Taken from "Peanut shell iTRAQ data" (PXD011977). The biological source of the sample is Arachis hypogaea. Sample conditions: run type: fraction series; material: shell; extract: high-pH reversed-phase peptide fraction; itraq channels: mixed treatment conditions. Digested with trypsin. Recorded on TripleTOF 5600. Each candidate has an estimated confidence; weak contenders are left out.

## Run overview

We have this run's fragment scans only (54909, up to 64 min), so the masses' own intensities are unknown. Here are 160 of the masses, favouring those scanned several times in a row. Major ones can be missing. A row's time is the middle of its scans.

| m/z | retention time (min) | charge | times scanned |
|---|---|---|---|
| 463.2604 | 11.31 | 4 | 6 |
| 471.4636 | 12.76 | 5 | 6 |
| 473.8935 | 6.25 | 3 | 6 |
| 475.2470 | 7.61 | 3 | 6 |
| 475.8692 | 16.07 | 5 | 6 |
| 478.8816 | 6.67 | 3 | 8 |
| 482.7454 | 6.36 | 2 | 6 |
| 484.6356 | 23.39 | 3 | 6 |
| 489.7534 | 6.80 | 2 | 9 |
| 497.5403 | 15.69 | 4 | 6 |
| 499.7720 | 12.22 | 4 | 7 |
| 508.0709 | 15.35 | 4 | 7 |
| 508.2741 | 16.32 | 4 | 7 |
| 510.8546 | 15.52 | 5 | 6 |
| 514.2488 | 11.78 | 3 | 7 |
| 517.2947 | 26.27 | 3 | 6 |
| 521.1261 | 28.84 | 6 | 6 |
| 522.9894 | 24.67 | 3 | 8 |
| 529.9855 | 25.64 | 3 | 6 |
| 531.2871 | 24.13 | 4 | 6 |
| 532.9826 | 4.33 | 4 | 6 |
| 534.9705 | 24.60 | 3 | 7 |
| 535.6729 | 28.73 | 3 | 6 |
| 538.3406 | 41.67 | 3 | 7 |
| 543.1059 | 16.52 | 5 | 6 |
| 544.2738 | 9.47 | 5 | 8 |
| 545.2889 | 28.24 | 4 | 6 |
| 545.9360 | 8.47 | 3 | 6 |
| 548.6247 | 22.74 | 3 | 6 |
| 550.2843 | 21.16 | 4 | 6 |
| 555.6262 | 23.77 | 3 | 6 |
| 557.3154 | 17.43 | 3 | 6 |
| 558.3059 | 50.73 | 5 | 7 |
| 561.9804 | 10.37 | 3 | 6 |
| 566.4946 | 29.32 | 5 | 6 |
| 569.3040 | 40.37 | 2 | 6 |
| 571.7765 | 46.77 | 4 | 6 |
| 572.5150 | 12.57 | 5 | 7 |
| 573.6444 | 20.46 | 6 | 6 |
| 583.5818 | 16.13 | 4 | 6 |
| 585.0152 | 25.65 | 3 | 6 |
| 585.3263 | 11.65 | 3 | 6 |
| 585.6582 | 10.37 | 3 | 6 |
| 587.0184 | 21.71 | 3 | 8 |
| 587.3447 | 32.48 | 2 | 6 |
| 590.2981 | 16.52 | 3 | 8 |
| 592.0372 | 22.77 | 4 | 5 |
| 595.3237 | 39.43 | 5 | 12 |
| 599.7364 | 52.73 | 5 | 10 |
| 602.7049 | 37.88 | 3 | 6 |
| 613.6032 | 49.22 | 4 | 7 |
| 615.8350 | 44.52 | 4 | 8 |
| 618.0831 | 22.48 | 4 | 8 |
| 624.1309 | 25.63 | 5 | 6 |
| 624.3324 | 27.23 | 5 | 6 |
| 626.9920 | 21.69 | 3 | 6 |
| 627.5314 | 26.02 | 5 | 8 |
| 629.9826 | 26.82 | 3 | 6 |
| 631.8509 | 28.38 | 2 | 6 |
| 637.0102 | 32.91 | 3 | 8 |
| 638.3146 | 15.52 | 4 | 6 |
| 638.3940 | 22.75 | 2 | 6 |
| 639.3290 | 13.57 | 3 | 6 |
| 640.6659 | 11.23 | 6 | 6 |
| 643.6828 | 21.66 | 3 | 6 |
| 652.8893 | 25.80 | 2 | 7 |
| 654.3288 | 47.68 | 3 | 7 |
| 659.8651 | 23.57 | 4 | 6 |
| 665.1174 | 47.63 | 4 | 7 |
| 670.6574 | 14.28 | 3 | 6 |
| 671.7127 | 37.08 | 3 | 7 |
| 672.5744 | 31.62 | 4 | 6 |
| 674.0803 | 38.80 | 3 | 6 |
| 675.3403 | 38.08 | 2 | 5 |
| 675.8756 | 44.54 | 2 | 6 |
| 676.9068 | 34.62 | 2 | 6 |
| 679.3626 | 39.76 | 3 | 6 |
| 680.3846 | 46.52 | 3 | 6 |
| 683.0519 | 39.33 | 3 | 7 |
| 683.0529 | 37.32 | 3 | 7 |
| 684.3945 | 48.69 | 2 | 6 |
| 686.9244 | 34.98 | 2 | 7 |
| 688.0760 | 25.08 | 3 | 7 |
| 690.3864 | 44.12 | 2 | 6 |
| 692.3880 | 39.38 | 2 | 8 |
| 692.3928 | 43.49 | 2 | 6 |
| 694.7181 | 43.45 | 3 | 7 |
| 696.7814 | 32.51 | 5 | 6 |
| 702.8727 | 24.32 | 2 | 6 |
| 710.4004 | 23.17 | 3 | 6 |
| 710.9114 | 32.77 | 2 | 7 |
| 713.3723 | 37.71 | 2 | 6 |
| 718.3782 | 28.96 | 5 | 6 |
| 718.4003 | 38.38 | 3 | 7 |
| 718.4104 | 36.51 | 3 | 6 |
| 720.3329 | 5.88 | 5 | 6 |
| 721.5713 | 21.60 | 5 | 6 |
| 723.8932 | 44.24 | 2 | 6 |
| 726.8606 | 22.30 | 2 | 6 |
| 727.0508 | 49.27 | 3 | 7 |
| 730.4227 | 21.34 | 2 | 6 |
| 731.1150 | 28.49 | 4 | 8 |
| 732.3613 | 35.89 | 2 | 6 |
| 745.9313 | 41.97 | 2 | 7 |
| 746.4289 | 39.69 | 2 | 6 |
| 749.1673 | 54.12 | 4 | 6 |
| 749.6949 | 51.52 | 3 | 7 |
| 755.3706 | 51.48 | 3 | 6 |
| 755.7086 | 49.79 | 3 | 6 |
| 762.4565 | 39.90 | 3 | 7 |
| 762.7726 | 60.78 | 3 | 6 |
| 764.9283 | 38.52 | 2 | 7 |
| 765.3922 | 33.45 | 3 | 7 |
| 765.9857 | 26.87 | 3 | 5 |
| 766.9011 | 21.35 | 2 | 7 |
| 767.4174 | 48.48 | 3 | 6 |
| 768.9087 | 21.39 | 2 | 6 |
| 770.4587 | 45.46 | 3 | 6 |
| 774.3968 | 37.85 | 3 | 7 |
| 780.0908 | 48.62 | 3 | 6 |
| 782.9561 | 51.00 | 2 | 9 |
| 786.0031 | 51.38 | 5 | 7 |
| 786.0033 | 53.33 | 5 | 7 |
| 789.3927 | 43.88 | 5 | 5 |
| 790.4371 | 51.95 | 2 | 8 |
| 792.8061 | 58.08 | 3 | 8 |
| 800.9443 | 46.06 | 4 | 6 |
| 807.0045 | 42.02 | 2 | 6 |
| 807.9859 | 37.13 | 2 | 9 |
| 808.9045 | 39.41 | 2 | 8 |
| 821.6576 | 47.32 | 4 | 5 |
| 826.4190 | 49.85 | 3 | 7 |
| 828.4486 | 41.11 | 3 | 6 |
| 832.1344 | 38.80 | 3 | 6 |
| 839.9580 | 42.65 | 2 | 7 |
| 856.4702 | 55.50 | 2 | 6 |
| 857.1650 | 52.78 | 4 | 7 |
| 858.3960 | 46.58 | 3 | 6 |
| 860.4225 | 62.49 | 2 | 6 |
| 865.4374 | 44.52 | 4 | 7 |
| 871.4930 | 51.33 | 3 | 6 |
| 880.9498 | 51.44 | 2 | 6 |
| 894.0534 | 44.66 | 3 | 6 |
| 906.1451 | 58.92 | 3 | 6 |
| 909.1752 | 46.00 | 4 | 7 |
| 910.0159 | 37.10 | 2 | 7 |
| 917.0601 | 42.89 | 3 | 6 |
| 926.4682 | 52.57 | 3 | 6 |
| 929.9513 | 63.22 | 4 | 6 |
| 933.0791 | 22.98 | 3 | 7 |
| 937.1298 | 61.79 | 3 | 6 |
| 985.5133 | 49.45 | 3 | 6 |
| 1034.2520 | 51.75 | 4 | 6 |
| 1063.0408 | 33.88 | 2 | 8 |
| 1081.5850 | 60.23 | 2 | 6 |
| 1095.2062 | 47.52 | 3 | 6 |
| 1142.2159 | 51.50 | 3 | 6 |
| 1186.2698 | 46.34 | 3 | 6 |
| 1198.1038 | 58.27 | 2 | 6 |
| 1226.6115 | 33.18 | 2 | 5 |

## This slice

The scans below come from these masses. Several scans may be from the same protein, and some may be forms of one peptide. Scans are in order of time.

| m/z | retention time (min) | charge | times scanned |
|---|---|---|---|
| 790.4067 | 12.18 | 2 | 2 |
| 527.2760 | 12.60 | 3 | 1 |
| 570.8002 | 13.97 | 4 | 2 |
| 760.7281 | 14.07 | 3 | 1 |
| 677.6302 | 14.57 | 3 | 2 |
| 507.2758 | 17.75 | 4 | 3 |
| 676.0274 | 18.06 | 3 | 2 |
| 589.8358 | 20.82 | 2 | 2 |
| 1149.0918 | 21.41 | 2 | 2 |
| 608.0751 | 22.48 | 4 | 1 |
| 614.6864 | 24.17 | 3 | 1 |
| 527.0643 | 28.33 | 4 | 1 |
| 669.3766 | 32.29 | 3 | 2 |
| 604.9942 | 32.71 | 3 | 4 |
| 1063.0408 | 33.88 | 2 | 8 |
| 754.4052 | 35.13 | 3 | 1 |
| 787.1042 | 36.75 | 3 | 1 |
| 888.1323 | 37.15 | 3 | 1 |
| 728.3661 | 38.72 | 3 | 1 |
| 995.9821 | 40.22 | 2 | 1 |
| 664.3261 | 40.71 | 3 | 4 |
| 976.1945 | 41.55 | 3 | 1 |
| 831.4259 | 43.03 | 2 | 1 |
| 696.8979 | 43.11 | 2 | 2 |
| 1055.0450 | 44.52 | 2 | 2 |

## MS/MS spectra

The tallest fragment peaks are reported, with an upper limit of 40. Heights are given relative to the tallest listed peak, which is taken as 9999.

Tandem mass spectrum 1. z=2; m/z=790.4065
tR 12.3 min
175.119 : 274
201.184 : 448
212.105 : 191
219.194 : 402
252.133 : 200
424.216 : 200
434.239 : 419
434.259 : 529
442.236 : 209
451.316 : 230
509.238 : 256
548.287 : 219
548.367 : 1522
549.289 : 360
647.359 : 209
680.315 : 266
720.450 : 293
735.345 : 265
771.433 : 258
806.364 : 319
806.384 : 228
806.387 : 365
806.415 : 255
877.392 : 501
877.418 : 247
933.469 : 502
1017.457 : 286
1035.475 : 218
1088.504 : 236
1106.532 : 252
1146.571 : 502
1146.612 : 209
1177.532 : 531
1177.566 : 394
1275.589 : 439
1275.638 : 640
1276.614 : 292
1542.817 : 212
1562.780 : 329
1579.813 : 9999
Candidates:
1) (+304.21)-ENVSSEALEAAR | 0.90
Fragment assignments: 175.119 is y1; 933.469 is y9; 1146.571 is y11; 434.259 is b1; 548.287 is b2; 647.359 is b3; 1579.813 is p

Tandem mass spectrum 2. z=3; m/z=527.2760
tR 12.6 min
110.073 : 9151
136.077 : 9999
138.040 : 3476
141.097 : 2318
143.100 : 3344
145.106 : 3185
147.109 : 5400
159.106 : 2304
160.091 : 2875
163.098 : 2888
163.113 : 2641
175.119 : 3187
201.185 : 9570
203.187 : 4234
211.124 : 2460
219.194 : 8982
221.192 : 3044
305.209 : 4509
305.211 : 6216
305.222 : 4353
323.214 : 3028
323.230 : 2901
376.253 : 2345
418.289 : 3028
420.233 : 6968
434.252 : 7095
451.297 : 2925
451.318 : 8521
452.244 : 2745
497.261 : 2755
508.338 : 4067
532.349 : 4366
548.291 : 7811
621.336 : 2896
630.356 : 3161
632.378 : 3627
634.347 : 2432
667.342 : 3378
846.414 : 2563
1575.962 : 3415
The same neutral mass as scan 1, at another charge and at about the same time. The peaks in common include scan 1's b1, b2 and y1.
Candidates:
1) (+304.21)-ENVSSEALEAAR | 0.90
Fragment assignments: 175.119 is y1; 630.356 is y6; 434.252 is b1; 548.291 is b2; 305.211 is cleaved tag

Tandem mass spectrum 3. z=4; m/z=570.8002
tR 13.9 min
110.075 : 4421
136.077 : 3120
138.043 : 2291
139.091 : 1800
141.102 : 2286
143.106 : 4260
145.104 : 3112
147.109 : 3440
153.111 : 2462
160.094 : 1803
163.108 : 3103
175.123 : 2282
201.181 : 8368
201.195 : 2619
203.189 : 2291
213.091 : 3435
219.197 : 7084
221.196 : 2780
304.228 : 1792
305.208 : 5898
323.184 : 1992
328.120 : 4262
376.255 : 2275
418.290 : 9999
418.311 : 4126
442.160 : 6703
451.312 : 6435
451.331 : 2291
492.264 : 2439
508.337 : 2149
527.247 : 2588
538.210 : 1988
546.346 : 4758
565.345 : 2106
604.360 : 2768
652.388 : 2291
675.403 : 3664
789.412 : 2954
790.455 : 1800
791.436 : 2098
Candidates:
1) (+304.21)-IQENPDDNIVDASNK(+304.21) | 0.90
Fragment assignments: 451.312 is y1; 565.345 is y2; 652.388 is y3; 418.290 is b1; 546.346 is b2; 305.208 is cleaved tag

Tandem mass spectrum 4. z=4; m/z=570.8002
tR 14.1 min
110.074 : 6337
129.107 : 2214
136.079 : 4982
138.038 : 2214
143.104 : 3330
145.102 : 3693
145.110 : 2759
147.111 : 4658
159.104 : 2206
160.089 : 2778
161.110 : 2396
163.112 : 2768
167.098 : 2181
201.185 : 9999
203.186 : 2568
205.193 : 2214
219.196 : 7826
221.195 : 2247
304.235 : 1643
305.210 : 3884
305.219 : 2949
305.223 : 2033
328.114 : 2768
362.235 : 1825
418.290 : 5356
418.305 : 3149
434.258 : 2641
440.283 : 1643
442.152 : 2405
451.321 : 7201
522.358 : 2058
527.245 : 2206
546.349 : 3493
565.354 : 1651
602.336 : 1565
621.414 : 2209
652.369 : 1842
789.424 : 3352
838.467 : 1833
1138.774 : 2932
Same precursor as scan 3 and at about the same time. Recurring here: that scan's b1, b2, y1 and y2.
Candidates:
1) (+304.21)-IQENPDDNIVDASNK(+304.21) | 0.90
Fragment assignments: 451.321 is y1; 565.354 is y2; 838.467 is y5; 418.290 is b1; 546.349 is b2; 789.424 is b4; 305.210 is cleaved tag

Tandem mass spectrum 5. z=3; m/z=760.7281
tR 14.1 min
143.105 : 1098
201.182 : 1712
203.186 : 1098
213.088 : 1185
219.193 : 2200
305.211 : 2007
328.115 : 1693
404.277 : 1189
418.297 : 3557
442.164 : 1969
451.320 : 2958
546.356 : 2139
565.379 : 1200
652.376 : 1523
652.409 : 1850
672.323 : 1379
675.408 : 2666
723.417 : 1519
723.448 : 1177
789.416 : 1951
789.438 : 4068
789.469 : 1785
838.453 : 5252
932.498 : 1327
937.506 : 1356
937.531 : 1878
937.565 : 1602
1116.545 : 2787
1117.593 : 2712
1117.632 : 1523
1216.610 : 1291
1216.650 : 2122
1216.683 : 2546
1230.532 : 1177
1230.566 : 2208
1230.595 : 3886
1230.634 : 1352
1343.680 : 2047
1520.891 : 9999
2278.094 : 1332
Same neutral mass as scan 3, in a different charge state and at about the same time. The peaks in common include that scan's b1, b2 and y1.
Candidates:
1) (+304.21)-IQENPDDNIVDASNK(+304.21) | 0.99
Fragment assignments: 451.320 is y1; 723.417 is y4; 838.453 is y5; 937.531 is y6; 418.297 is b1; 546.356 is b2; 675.408 is b3; 789.438 is b4; 1116.545 is b7; 1230.595 is b8; 1343.680 is b9; 328.115 is PDD internal; 305.211 is cleaved tag

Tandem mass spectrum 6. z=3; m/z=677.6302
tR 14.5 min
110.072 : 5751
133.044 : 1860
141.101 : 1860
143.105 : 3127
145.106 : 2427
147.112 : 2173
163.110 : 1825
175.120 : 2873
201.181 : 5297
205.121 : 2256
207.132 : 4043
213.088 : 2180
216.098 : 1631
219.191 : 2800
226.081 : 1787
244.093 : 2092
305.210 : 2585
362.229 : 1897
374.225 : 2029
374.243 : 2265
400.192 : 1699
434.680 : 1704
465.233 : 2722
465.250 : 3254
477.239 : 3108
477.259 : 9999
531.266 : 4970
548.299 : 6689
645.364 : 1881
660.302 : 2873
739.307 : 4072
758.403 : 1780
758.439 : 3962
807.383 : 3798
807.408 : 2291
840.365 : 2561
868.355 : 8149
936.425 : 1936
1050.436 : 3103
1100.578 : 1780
Candidates:
1) (+304.21)-C(+57.02)C(+57.02)NELNEFENNQR | 0.99
Fragment assignments: 175.120 is y1; 531.266 is y4; 660.302 is y5; 807.383 is y6; 936.425 is y7; 465.250 is b1; 739.307 is b3; 868.355 is b4; 400.192 is y3-17; 840.365 is a4; 133.044 is C(cam) immonium

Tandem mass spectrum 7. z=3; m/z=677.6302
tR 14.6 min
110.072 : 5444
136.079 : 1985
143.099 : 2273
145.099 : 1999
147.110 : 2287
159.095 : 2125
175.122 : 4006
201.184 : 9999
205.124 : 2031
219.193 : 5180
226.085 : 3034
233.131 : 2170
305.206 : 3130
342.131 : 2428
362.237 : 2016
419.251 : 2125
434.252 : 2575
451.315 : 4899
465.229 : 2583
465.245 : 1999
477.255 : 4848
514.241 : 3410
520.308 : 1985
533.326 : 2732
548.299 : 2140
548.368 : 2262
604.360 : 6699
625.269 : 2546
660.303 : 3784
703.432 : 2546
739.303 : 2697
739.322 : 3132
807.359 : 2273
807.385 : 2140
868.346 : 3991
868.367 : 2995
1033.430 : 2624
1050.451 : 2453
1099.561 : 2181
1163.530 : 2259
The same precursor as scan 6 and at about the same time. The peaks in common include scan 6's b1, b3, b4, y1, y5 and y6.
Candidates:
1) (+304.21)-C(+57.02)C(+57.02)NELNEFENNQR | 0.99
Fragment assignments: 175.122 is y1; 660.303 is y5; 807.385 is y6; 1050.451 is y8; 1163.530 is y9; 465.245 is b1; 625.269 is b2; 739.322 is b3; 868.367 is b4; 514.241 is y4-17; 1033.430 is y8-17

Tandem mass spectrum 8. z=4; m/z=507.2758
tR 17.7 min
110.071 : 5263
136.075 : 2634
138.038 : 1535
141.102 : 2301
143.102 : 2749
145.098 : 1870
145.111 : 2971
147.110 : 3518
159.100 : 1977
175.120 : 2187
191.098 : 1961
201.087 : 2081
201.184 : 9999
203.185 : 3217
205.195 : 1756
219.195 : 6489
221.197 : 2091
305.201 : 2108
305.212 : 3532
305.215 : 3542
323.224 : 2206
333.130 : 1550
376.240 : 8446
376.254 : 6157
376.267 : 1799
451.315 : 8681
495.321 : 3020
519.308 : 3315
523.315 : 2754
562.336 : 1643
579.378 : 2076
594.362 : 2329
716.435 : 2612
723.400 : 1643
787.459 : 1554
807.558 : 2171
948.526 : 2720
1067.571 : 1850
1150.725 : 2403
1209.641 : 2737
Candidates:
1) (+304.21)-AFAEASMNIAHQK(+304.21) | 0.99
Fragment assignments: 451.315 is y1; 579.378 is y2; 716.435 is y3; 787.459 is y4; 376.254 is b1; 523.315 is b2; 594.362 is b3; 723.400 is b4; 495.321 is a2; 110.071 is H immonium; 305.212 is cleaved tag

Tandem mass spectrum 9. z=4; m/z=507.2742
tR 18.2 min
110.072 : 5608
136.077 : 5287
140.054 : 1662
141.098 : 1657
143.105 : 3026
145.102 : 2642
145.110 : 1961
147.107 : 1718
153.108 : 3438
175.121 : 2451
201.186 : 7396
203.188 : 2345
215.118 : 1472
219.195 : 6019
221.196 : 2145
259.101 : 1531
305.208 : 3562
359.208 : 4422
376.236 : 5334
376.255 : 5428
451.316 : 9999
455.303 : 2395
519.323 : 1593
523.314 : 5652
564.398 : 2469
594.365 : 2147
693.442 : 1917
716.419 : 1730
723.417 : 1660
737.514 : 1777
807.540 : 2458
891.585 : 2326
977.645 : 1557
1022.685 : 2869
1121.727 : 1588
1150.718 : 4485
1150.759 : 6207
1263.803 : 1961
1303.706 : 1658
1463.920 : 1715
The same precursor as scan 8 and at about the same time. Recurring here: scan 8's b1, b2, b3 and y1.
Candidates:
1) (+304.21)-AFAEASMNIAHQK(+304.21) | 0.90
Fragment assignments: 451.316 is y1; 1303.706 is y9; 376.255 is b1; 523.314 is b2; 594.365 is b3; 110.072 is H immonium

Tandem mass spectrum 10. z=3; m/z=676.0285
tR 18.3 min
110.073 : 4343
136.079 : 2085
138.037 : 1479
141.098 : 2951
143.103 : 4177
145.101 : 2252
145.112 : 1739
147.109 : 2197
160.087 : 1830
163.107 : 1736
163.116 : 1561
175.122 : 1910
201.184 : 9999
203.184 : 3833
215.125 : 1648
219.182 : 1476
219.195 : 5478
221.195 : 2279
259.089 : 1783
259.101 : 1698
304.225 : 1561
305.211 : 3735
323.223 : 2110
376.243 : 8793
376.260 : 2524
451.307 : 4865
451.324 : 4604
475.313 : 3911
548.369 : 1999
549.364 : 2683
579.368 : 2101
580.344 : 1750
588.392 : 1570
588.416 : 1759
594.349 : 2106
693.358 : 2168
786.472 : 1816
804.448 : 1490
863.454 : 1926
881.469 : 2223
Same neutral mass as scan 8, at another charge. Shared peaks include scan 8's b3, y1 and y2.
Candidates:
1) (+304.21)-AFAEASMNIAHQK(+304.21) | 0.90
Fragment assignments: 451.324 is y1; 579.368 is y2; 376.243 is b1; 594.349 is b3; 881.469 is b6; 863.454 is b6-18; 110.073 is H immonium; 305.211 is cleaved tag

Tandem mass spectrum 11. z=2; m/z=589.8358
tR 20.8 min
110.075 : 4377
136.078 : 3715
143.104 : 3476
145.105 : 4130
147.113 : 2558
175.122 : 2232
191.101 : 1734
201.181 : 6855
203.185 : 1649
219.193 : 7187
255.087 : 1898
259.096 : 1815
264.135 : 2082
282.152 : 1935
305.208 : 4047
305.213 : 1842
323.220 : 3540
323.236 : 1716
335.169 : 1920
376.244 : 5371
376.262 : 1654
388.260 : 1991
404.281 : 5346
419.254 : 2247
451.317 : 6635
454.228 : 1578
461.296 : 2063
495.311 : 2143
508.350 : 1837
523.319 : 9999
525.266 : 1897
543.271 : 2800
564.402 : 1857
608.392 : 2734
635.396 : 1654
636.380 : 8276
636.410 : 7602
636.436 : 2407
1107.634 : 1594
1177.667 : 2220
Candidates:
1) (+304.21)-AFLPPSATA | 0.30
Fragment assignments: 191.101 is y2; 543.271 is y6; 376.244 is b1; 523.319 is b2; 636.410 is b3; 525.266 is y6-18; 495.311 is a2; 608.392 is a3; 454.228 is PPSAT internal; 305.213 is cleaved tag

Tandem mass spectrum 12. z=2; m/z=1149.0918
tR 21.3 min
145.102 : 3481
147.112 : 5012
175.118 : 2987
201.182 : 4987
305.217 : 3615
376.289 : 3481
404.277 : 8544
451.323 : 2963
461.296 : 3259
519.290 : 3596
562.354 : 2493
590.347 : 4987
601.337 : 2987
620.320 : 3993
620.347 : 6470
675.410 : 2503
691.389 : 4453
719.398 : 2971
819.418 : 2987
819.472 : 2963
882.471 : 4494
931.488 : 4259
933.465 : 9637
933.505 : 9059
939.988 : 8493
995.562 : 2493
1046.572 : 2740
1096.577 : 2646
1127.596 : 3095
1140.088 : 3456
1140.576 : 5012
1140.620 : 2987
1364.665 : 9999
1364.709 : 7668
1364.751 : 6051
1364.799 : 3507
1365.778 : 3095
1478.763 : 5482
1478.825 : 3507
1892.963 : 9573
Candidates:
1) (+304.21)-VGETQNPGNTLYVTGLSSR | 0.99
Fragment assignments: 175.118 is y1; 519.290 is y5; 620.347 is y6; 719.398 is y7; 882.471 is y8; 995.562 is y9; 1364.709 is y13; 1478.763 is y14; 404.277 is b1; 461.296 is b2; 590.347 is b3; 691.389 is b4; 933.505 is b6; 376.289 is a1; 562.354 is a3; 1140.088 is p-18^2; 1140.576 is p-17^2

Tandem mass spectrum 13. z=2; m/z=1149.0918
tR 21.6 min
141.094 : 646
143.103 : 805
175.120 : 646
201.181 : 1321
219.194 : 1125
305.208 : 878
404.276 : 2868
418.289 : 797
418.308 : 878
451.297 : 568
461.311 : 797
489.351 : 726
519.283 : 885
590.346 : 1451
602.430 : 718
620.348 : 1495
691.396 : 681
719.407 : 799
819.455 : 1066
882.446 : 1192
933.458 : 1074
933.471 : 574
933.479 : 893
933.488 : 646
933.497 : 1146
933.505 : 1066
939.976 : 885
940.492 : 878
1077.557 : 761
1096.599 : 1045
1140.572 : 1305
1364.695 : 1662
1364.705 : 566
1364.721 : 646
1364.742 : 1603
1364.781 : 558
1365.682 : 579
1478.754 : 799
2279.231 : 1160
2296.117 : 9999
The same precursor as scan 12 and at about the same time. Recurring here: scan 12's b4, b6, y1, y5, y6, y7, y13 and y14.
Candidates:
1) (+304.21)-VGETQNPGNTLYVTGLSSR | 0.99
Fragment assignments: 175.120 is y1; 519.283 is y5; 620.348 is y6; 719.407 is y7; 1096.599 is y10; 1364.721 is y13; 1478.754 is y14; 404.276 is b1; 461.311 is b2; 590.346 is b3; 691.396 is b4; 819.455 is b5; 933.497 is b6

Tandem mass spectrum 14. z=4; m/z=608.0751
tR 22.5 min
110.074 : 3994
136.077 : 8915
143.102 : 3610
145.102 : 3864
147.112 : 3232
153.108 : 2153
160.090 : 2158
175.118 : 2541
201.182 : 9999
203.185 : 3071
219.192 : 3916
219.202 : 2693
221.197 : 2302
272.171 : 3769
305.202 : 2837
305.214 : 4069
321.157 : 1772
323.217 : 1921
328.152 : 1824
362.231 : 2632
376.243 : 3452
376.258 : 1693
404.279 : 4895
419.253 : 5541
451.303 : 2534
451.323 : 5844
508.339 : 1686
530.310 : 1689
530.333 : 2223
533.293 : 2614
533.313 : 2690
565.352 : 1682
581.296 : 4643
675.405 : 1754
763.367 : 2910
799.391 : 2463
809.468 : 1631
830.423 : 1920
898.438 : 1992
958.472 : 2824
Candidates:
1) (+304.21)-NNTEYK(+304.21)LETFSGVYR | 0.90
Fragment assignments: 175.118 is y1; 581.296 is y5; 958.472 is y8; 419.253 is b1; 533.293 is b2; 321.157 is y2-17; 136.077 is Y immonium

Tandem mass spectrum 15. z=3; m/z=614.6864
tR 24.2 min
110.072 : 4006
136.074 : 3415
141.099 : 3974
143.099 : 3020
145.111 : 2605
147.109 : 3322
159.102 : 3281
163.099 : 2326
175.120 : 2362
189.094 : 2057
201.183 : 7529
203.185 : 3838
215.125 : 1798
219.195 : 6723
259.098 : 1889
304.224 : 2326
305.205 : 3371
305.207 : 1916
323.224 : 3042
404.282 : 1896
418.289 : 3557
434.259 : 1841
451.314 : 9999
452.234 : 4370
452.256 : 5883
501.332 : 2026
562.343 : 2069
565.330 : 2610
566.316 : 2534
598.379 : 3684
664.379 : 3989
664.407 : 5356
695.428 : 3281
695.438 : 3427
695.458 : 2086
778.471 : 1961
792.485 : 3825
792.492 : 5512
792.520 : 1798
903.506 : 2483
Candidates:
1) (+304.21)-M(+15.99)LVIGSEPPFK(+304.21) | 0.99
Fragment assignments: 451.314 is y1; 598.379 is y2; 695.438 is y3; 792.492 is y4; 452.256 is b1; 565.330 is b2; 664.407 is b3; 903.506 is y5-18; 501.332 is b2-64

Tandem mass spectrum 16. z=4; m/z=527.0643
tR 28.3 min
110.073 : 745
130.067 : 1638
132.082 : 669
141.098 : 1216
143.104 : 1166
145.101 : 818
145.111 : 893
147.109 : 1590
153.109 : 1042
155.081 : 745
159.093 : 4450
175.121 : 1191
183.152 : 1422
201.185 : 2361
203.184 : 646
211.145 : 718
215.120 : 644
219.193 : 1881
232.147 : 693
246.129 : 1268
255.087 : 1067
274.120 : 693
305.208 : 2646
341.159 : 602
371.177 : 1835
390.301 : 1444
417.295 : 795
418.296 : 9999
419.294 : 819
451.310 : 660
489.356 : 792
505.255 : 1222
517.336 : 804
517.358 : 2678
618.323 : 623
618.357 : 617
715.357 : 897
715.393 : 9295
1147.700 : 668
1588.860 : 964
Candidates:
1) (+304.21)-LVPGWTK(+304.21)PIC(+57.02)IGR | 0.99
Fragment assignments: 175.121 is y1; 505.255 is y4; 715.393 is y6; 1147.700 is y7; 418.296 is b1; 517.358 is b2; 390.301 is a1; 155.081 is PG internal; 211.145 is PI internal; 341.159 is PGW internal; 371.177 is PIC(+57.02) internal; 159.093 is W immonium

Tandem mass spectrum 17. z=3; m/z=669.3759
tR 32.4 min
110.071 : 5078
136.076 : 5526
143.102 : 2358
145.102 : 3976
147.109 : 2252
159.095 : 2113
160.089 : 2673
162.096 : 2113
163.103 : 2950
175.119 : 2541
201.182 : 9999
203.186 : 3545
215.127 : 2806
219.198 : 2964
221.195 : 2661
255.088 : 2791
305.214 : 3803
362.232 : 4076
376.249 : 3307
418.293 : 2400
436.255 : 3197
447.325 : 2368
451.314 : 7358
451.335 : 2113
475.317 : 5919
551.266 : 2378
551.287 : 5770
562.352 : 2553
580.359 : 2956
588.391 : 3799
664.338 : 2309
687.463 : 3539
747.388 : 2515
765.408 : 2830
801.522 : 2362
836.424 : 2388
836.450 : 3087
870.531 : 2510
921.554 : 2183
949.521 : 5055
Candidates:
1) (+304.21)-GIIVNSFYEVEK(+304.21) | 0.99
Fragment assignments: 451.314 is y1; 580.359 is y2; 362.232 is b1; 475.317 is b2; 588.391 is b3; 687.463 is b4; 801.522 is b5; 562.352 is y2-18; 551.287 is y6-17^2; 870.531 is b6-18; 447.325 is a2; 136.076 is Y immonium

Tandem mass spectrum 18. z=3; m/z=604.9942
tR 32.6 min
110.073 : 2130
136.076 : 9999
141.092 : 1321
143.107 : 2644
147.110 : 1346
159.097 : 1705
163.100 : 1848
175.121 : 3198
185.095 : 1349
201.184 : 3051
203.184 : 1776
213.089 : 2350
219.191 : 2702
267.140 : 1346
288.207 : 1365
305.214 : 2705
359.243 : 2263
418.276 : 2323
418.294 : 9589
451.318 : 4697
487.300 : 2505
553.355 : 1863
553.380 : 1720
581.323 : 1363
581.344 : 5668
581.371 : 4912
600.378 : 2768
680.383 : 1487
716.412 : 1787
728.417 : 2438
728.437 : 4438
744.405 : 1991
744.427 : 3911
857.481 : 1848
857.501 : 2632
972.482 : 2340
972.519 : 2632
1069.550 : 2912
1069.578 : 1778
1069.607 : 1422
Candidates:
1) (+304.21)-LYYPDEGALQALR | 0.99
Fragment assignments: 175.121 is y1; 288.207 is y2; 359.243 is y3; 487.300 is y4; 600.378 is y5; 728.437 is y7; 857.481 is y8; 972.519 is y9; 1069.550 is y10; 418.294 is b1; 581.371 is b2; 744.427 is b3; 553.355 is a2; 213.089 is PD internal; 136.076 is Y immonium; 305.214 is cleaved tag

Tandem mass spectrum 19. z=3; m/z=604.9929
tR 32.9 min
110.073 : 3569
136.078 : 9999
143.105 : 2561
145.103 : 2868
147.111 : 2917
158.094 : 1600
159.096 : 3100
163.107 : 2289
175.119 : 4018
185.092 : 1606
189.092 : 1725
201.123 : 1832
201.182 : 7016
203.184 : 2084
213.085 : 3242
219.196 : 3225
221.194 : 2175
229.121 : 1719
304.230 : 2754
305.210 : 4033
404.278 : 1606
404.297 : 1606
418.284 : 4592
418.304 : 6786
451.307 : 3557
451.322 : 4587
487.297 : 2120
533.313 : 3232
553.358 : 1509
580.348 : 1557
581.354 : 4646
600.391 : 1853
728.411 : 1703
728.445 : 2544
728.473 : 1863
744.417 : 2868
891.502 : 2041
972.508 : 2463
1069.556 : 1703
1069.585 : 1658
The same precursor as scan 18 and at about the same time. Recurring here: scan 18's b1, b3, y1, y4, y5, y7, y9 and y10.
Candidates:
1) (+304.21)-LYYPDEGALQALR | 0.99
Fragment assignments: 175.119 is y1; 487.297 is y4; 600.391 is y5; 728.445 is y7; 972.508 is y9; 1069.556 is y10; 418.304 is b1; 581.354 is b2; 744.417 is b3; 158.094 is y1-17; 553.358 is a2; 136.078 is Y immonium; 305.210 is cleaved tag

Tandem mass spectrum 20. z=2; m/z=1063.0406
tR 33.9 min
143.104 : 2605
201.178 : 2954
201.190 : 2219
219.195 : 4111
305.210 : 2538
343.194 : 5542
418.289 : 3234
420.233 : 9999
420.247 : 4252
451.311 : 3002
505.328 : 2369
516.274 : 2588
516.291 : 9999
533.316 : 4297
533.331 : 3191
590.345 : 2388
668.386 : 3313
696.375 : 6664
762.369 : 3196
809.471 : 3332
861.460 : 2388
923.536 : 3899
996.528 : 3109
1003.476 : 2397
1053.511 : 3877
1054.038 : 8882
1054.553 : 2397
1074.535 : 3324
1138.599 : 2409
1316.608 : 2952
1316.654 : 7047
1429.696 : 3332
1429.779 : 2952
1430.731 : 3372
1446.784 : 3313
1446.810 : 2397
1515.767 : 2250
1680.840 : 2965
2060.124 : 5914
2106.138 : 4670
Candidates:
1) (+304.21)-DLYINQAIQMDVAGNR | 0.90
Fragment assignments: 516.291 is y5; 762.369 is y7; 1074.535 is y10; 1316.654 is y12; 1429.696 is y13; 420.233 is b1; 533.331 is b2; 696.375 is b3; 809.471 is b4; 505.328 is a2; 668.386 is a3; 1054.038 is p-18^2; 1054.553 is p-17^2; 305.210 is cleaved tag

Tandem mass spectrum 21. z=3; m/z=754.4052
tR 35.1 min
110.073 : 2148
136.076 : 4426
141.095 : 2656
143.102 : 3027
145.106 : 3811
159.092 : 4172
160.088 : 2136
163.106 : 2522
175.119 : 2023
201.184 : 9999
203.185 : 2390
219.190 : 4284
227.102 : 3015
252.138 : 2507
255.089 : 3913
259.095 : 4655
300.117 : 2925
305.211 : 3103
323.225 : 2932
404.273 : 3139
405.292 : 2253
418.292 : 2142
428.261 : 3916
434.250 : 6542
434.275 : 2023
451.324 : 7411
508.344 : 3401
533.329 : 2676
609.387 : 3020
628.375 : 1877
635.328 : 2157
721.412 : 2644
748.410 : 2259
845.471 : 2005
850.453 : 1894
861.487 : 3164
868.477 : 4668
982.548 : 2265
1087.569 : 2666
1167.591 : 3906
Candidates:
1) (+304.21)-EVTSFPSDVVTWTGK(+304.21) | 0.99
Fragment assignments: 451.324 is y1; 508.344 is y2; 609.387 is y3; 434.250 is b1; 533.329 is b2; 721.412 is b4; 868.477 is b5; 1167.591 is b8; 850.453 is b5-18; 748.410 is p-18^3; 159.092 is W immonium

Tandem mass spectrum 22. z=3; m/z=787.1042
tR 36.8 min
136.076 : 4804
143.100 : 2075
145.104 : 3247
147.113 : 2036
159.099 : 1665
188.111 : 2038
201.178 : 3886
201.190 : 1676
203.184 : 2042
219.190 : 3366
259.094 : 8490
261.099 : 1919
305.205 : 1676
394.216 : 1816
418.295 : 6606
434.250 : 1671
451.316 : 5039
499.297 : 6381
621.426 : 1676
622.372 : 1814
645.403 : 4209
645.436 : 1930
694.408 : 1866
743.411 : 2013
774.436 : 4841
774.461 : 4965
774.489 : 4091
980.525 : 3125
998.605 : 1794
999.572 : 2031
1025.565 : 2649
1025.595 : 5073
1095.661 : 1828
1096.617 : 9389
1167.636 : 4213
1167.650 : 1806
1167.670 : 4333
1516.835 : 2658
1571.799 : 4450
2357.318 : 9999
Candidates:
1) (+304.21)-FK(+304.21)DIFQEVYEK(+304.21) with an M+1 precursor | 0.20
2) (+304.21)-ILESNK(+304.21)QWDGEK(+304.21) | 0.05
Fragment assignments (top candidate): 451.316 is y1; 743.411 is y3; 694.408 is b6^2; 1516.835 is b7; 1095.661 is b4-17; 136.076 is Y immonium

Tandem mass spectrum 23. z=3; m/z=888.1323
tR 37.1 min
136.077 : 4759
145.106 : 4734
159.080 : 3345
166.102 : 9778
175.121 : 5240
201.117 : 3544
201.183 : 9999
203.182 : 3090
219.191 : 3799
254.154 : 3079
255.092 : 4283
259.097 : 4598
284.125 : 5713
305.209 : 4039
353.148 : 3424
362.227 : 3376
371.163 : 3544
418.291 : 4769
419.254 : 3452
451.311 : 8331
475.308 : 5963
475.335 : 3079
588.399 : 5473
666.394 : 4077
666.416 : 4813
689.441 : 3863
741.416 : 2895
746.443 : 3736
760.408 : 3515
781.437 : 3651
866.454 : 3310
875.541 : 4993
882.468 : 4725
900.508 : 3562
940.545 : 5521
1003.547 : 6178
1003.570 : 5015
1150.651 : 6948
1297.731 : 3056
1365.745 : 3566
Candidates:
1) (+304.21)-GLITGEQFFPADSLTDSQK(+304.21) | 0.99
Fragment assignments: 451.311 is y1; 666.416 is y3; 781.437 is y4; 882.468 is y5; 588.399 is b3; 689.441 is b4; 1003.570 is b7; 1150.651 is b8; 1297.731 is b9; 284.125 is PAD internal; 305.209 is cleaved tag

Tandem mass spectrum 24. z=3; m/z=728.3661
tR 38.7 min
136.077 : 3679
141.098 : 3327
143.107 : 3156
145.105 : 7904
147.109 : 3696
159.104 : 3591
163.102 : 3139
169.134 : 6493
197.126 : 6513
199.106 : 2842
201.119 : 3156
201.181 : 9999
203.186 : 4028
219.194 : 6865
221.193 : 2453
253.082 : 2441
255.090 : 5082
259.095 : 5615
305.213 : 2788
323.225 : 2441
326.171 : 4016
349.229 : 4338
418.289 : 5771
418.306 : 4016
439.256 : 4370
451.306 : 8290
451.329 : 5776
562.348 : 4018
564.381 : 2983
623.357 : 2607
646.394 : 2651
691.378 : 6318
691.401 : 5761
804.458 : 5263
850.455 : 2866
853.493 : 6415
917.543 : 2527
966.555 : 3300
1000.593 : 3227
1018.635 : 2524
Candidates: unidentified

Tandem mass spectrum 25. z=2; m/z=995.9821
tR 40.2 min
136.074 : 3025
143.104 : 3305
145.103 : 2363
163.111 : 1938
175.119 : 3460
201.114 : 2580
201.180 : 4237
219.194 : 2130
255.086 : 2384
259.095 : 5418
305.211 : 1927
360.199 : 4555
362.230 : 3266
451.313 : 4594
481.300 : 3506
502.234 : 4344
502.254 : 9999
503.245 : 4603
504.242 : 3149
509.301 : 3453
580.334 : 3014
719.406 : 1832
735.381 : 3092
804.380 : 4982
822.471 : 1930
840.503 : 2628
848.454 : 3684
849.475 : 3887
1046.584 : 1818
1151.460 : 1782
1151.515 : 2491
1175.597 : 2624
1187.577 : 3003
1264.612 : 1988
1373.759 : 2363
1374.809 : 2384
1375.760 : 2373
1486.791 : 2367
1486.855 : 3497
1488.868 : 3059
Candidates:
1) (+304.21)-GFAFITMDTVEDANR | 0.99
Fragment assignments: 175.119 is y1; 360.199 is y3; 804.380 is y7; 1151.515 is y10; 362.230 is b1; 509.301 is b2; 580.334 is b3; 840.503 is b5; 822.471 is b5-18; 481.300 is a2; 305.211 is cleaved tag

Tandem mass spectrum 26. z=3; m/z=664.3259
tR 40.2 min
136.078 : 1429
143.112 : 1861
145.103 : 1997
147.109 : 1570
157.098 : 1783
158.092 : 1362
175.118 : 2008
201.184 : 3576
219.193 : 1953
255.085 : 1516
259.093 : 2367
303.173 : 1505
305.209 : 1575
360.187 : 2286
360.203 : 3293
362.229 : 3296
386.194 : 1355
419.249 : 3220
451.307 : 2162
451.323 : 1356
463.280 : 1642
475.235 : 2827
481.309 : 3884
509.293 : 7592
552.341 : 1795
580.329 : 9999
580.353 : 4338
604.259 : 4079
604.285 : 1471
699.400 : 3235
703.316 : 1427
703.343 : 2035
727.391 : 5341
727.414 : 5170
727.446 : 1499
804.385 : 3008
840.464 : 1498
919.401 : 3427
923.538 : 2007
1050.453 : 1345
The same neutral mass as scan 25, at another charge and at about the same time. The peaks in common include that scan's b1, b2, b3, y1, y3 and y7.
Candidates:
1) (+304.21)-GFAFITMDTVEDANR | 0.99
Fragment assignments: 175.118 is y1; 360.203 is y3; 475.235 is y4; 604.259 is y5; 703.343 is y6; 804.385 is y7; 919.401 is y8; 1050.453 is y9; 362.229 is b1; 509.293 is b2; 580.329 is b3; 727.414 is b4; 158.092 is y1-17; 923.538 is b6-18; 481.309 is a2; 552.341 is a3; 305.209 is cleaved tag

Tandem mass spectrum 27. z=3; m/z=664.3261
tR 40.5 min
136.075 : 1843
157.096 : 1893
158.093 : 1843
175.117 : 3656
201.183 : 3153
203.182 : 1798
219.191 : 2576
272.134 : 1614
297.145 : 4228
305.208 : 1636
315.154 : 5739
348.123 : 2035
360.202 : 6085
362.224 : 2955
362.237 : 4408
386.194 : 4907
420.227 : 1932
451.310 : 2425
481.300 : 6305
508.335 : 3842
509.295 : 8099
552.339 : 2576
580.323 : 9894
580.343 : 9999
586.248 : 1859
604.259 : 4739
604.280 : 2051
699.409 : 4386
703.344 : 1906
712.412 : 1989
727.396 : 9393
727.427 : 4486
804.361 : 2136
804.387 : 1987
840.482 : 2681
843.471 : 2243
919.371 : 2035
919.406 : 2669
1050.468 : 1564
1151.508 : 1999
Same precursor as scan 26 and at about the same time. Shared peaks include that scan's b3, y1, y3, y5, y6, y7, y8 and y9.
Candidates:
1) (+304.21)-GFAFITMDTVEDANR | 0.99
Fragment assignments: 175.117 is y1; 360.202 is y3; 604.259 is y5; 703.344 is y6; 804.387 is y7; 919.406 is y8; 1050.468 is y9; 1151.508 is y10; 362.237 is b1; 509.295 is b2; 580.343 is b3; 727.396 is b4; 840.482 is b5; 158.093 is y1-17; 272.134 is y2-17; 586.248 is y5-18; 481.300 is a2; 552.339 is a3; 348.123 is TMD internal

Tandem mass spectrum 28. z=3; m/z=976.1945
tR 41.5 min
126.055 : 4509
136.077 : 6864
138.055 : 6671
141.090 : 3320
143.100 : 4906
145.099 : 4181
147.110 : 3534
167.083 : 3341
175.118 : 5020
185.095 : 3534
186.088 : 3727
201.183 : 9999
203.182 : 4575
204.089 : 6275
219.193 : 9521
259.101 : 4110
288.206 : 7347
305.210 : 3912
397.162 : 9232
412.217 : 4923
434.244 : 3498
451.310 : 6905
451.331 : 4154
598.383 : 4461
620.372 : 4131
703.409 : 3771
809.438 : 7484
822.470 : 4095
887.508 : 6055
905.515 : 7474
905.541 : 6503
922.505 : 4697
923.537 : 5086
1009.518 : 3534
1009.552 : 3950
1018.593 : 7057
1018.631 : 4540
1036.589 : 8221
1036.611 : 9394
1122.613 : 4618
Candidates:
1) (+304.21)-TITTTTLPSLNIDELSIDENK(+304.21) | 0.90
Fragment assignments: 451.310 is y1; 809.438 is y4; 922.505 is y5; 1009.552 is y6; 1122.613 is y7; 822.470 is b5; 923.537 is b6; 1036.611 is b7; 905.515 is b6-18; 1018.593 is b7-18; 412.217 is PSLN internal; 305.210 is cleaved tag

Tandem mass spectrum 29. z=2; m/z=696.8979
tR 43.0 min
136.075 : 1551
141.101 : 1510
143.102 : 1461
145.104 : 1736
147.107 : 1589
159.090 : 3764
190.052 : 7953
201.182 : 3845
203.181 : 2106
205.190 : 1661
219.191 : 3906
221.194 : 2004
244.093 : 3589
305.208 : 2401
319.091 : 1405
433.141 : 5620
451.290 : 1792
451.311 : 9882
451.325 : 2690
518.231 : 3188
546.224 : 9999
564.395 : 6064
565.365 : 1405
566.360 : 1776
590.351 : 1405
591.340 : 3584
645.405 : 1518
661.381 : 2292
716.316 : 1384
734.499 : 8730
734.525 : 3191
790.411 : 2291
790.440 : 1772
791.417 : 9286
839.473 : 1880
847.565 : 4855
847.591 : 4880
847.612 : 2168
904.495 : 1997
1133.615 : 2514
Candidates:
1) (+42.01)-M(+15.99)ENILGLIK(+304.21) | 0.99
Fragment assignments: 451.325 is y1; 564.395 is y2; 734.499 is y4; 847.591 is y5; 190.052 is b1; 319.091 is b2; 433.141 is b3; 546.224 is b4; 716.316 is b6; 305.208 is cleaved tag

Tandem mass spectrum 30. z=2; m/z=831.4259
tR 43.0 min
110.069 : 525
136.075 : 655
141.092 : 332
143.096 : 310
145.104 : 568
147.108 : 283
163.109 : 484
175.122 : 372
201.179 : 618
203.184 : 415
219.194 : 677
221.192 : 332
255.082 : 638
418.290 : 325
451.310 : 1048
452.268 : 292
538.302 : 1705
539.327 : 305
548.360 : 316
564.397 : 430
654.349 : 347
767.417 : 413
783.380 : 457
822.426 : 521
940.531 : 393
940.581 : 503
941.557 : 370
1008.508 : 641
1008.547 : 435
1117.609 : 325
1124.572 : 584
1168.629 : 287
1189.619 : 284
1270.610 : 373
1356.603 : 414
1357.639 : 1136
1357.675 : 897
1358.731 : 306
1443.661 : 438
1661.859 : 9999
Candidates:
1) (+304.21)-SFDELLDLSYR | 0.99
Fragment assignments: 175.122 is y1; 538.302 is y4; 1008.547 is y8; 1270.610 is y10; 539.327 is b2; 654.349 is b3; 783.380 is b4; 1124.572 is b7; 822.426 is p-18^2; 136.075 is Y immonium

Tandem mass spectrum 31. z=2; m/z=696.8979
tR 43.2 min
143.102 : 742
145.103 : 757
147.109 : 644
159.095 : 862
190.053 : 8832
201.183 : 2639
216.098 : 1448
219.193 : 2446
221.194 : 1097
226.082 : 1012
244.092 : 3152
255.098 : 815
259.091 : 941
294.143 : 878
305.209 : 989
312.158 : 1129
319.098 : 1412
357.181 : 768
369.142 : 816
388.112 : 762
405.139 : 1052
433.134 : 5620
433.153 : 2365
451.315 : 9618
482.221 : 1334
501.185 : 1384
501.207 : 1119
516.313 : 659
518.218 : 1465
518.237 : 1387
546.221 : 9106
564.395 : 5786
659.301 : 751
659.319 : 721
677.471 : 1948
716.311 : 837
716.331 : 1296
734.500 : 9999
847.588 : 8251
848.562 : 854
The same precursor as scan 29 and at about the same time. The peaks in common include scan 29's b2, b3, b4, b6, y1, y2, y4 and y5.
Candidates:
1) (+42.01)-M(+15.99)ENILGLIK(+304.21) | 0.99
Fragment assignments: 451.315 is y1; 564.395 is y2; 677.471 is y3; 734.500 is y4; 847.588 is y5; 190.053 is b1; 319.098 is b2; 433.134 is b3; 546.221 is b4; 659.301 is b5; 716.331 is b6; 255.098 is b2-64; 369.142 is b3-64; 482.221 is b4-64; 405.139 is a3; 216.098 is EN-28 internal; 226.082 is EN-18 internal; 244.092 is EN internal; 305.209 is cleaved tag

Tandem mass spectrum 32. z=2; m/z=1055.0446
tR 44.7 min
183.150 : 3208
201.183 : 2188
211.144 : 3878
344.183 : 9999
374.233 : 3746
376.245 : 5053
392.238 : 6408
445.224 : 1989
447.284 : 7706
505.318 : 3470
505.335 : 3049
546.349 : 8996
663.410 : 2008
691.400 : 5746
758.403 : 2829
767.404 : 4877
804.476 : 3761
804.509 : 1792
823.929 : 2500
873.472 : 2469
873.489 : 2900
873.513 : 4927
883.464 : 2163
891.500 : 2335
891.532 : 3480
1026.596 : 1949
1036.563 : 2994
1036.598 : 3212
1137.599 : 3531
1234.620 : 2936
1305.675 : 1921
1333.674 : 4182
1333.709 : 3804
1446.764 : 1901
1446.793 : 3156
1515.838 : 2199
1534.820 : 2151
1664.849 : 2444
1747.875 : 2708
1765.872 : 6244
Candidates: unidentified

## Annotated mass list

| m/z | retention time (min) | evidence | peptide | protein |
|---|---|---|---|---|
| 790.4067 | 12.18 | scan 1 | (+304.21)-ENVSSEALEAAR | Uncharacterized protein (A0A444ZMD9) |
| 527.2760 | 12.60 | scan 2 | (+304.21)-ENVSSEALEAAR | Uncharacterized protein (A0A444ZMD9) |
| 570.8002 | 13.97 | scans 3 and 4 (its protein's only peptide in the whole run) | (+304.21)-IQENPDDNIVDASNK(+304.21) | C3HC-type domain-containing protein (A0A445EK61) (rests on one peptide) |
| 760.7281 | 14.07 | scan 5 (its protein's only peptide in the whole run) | (+304.21)-IQENPDDNIVDASNK(+304.21) | C3HC-type domain-containing protein (A0A445EK61) (rests on one peptide) |
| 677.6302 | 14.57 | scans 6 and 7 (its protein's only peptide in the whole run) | (+304.21)-C(+57.02)C(+57.02)NELNEFENNQR | Conglutin-7 (Q6PSU2) (rests on one peptide) |
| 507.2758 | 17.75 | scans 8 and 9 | (+304.21)-AFAEASMNIAHQK(+304.21) | a variant or close relative of Isocitrate dehydrogenase [NADP] (A0A444YCA5) |
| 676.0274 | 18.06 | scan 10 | (+304.21)-AFAEASMNIAHQK(+304.21) | a variant or close relative of Isocitrate dehydrogenase [NADP] (A0A444YCA5) |
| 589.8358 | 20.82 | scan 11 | (+304.21)-AFLPPSATA (only a guess) | Uncharacterized protein (A0A444ZMD9), if the peptide is right |
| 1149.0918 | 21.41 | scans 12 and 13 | (+304.21)-VGETQNPGNTLYVTGLSSR | RRM domain-containing protein (A0A444WUP1) |
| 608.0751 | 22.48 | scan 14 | (+304.21)-NNTEYK(+304.21)LETFSGVYR | 40S ribosomal protein S7 (A0A445DA11) |
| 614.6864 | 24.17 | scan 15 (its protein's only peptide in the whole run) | (+304.21)-M(+15.99)LVIGSEPPFK(+304.21) | Elongation factor 1-gamma (A0A445ADV8) (rests on one peptide) |
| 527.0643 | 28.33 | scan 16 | (+304.21)-LVPGWTK(+304.21)PIC(+57.02)IGR | Isocitrate dehydrogenase [NADP] (A0A444YCA5) |
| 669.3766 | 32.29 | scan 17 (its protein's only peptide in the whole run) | (+304.21)-GIIVNSFYEVEK(+304.21) | Glycosyltransferase (A0A445C7P6) (rests on one peptide) |
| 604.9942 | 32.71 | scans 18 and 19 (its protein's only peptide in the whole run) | (+304.21)-LYYPDEGALQALR | a variant or close relative of glucan endo-1,3-beta-D-glucosidase (A0A445E2P7) (rests on one peptide) |
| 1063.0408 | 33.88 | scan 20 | (+304.21)-DLYINQAIQMDVAGNR | 40S ribosomal protein S7 (A0A445DA11) |
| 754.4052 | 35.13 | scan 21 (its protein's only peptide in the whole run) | (+304.21)-EVTSFPSDVVTWTGK(+304.21) | Protein misato (A0A445C4C6) (rests on one peptide) |
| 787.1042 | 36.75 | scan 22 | (+304.21)-FK(+304.21)DIFQEVYEK(+304.21) with an M+1 precursor (only a guess) | Isocitrate dehydrogenase [NADP] (A0A444YCA5), if the peptide is right |
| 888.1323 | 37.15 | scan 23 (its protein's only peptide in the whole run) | (+304.21)-GLITGEQFFPADSLTDSQK(+304.21) | Calmodulin-binding protein 60 B (A0A445AV84) (rests on one peptide) |
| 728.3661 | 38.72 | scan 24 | unknown | - |
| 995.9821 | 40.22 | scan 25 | (+304.21)-GFAFITMDTVEDANR | RRM domain-containing protein (A0A444WUP1) |
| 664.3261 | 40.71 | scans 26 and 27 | (+304.21)-GFAFITMDTVEDANR | RRM domain-containing protein (A0A444WUP1) |
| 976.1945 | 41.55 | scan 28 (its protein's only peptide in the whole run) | (+304.21)-TITTTTLPSLNIDELSIDENK(+304.21) | RNA helicase (A0A444YWR5) (rests on one peptide) |
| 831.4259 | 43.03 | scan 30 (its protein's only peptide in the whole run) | (+304.21)-SFDELLDLSYR | pantothenate kinase (A0A445DPK0) (rests on one peptide) |
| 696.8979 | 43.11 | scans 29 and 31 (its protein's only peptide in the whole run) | (+42.01)-M(+15.99)ENILGLIK(+304.21) | C2 domain-containing protein (A0A444ZJA7) (rests on one peptide) |
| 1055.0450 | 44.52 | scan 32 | unknown | - |

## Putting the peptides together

- Scans 8, 9, 10 and 16: 2 peptides of Isocitrate dehydrogenase [NADP] (Ahy_A07g032256, A0A444YCA5) or of its close relatives. Scan 22 may belong here too.
- Scans 12, 13, 25, 26 and 27: 2 peptides of RRM domain-containing protein (Ahy_Scaffold1g107168, A0A444WUP1). These scans cover residues 64-82 and 114-128 of its 940 residues.
- Scans 14 and 20: 2 peptides of 40S ribosomal protein S7 (Ahy_A04g017107, A0A445DA11). These scans cover residues 108-123 and 226-240 of its 256 residues.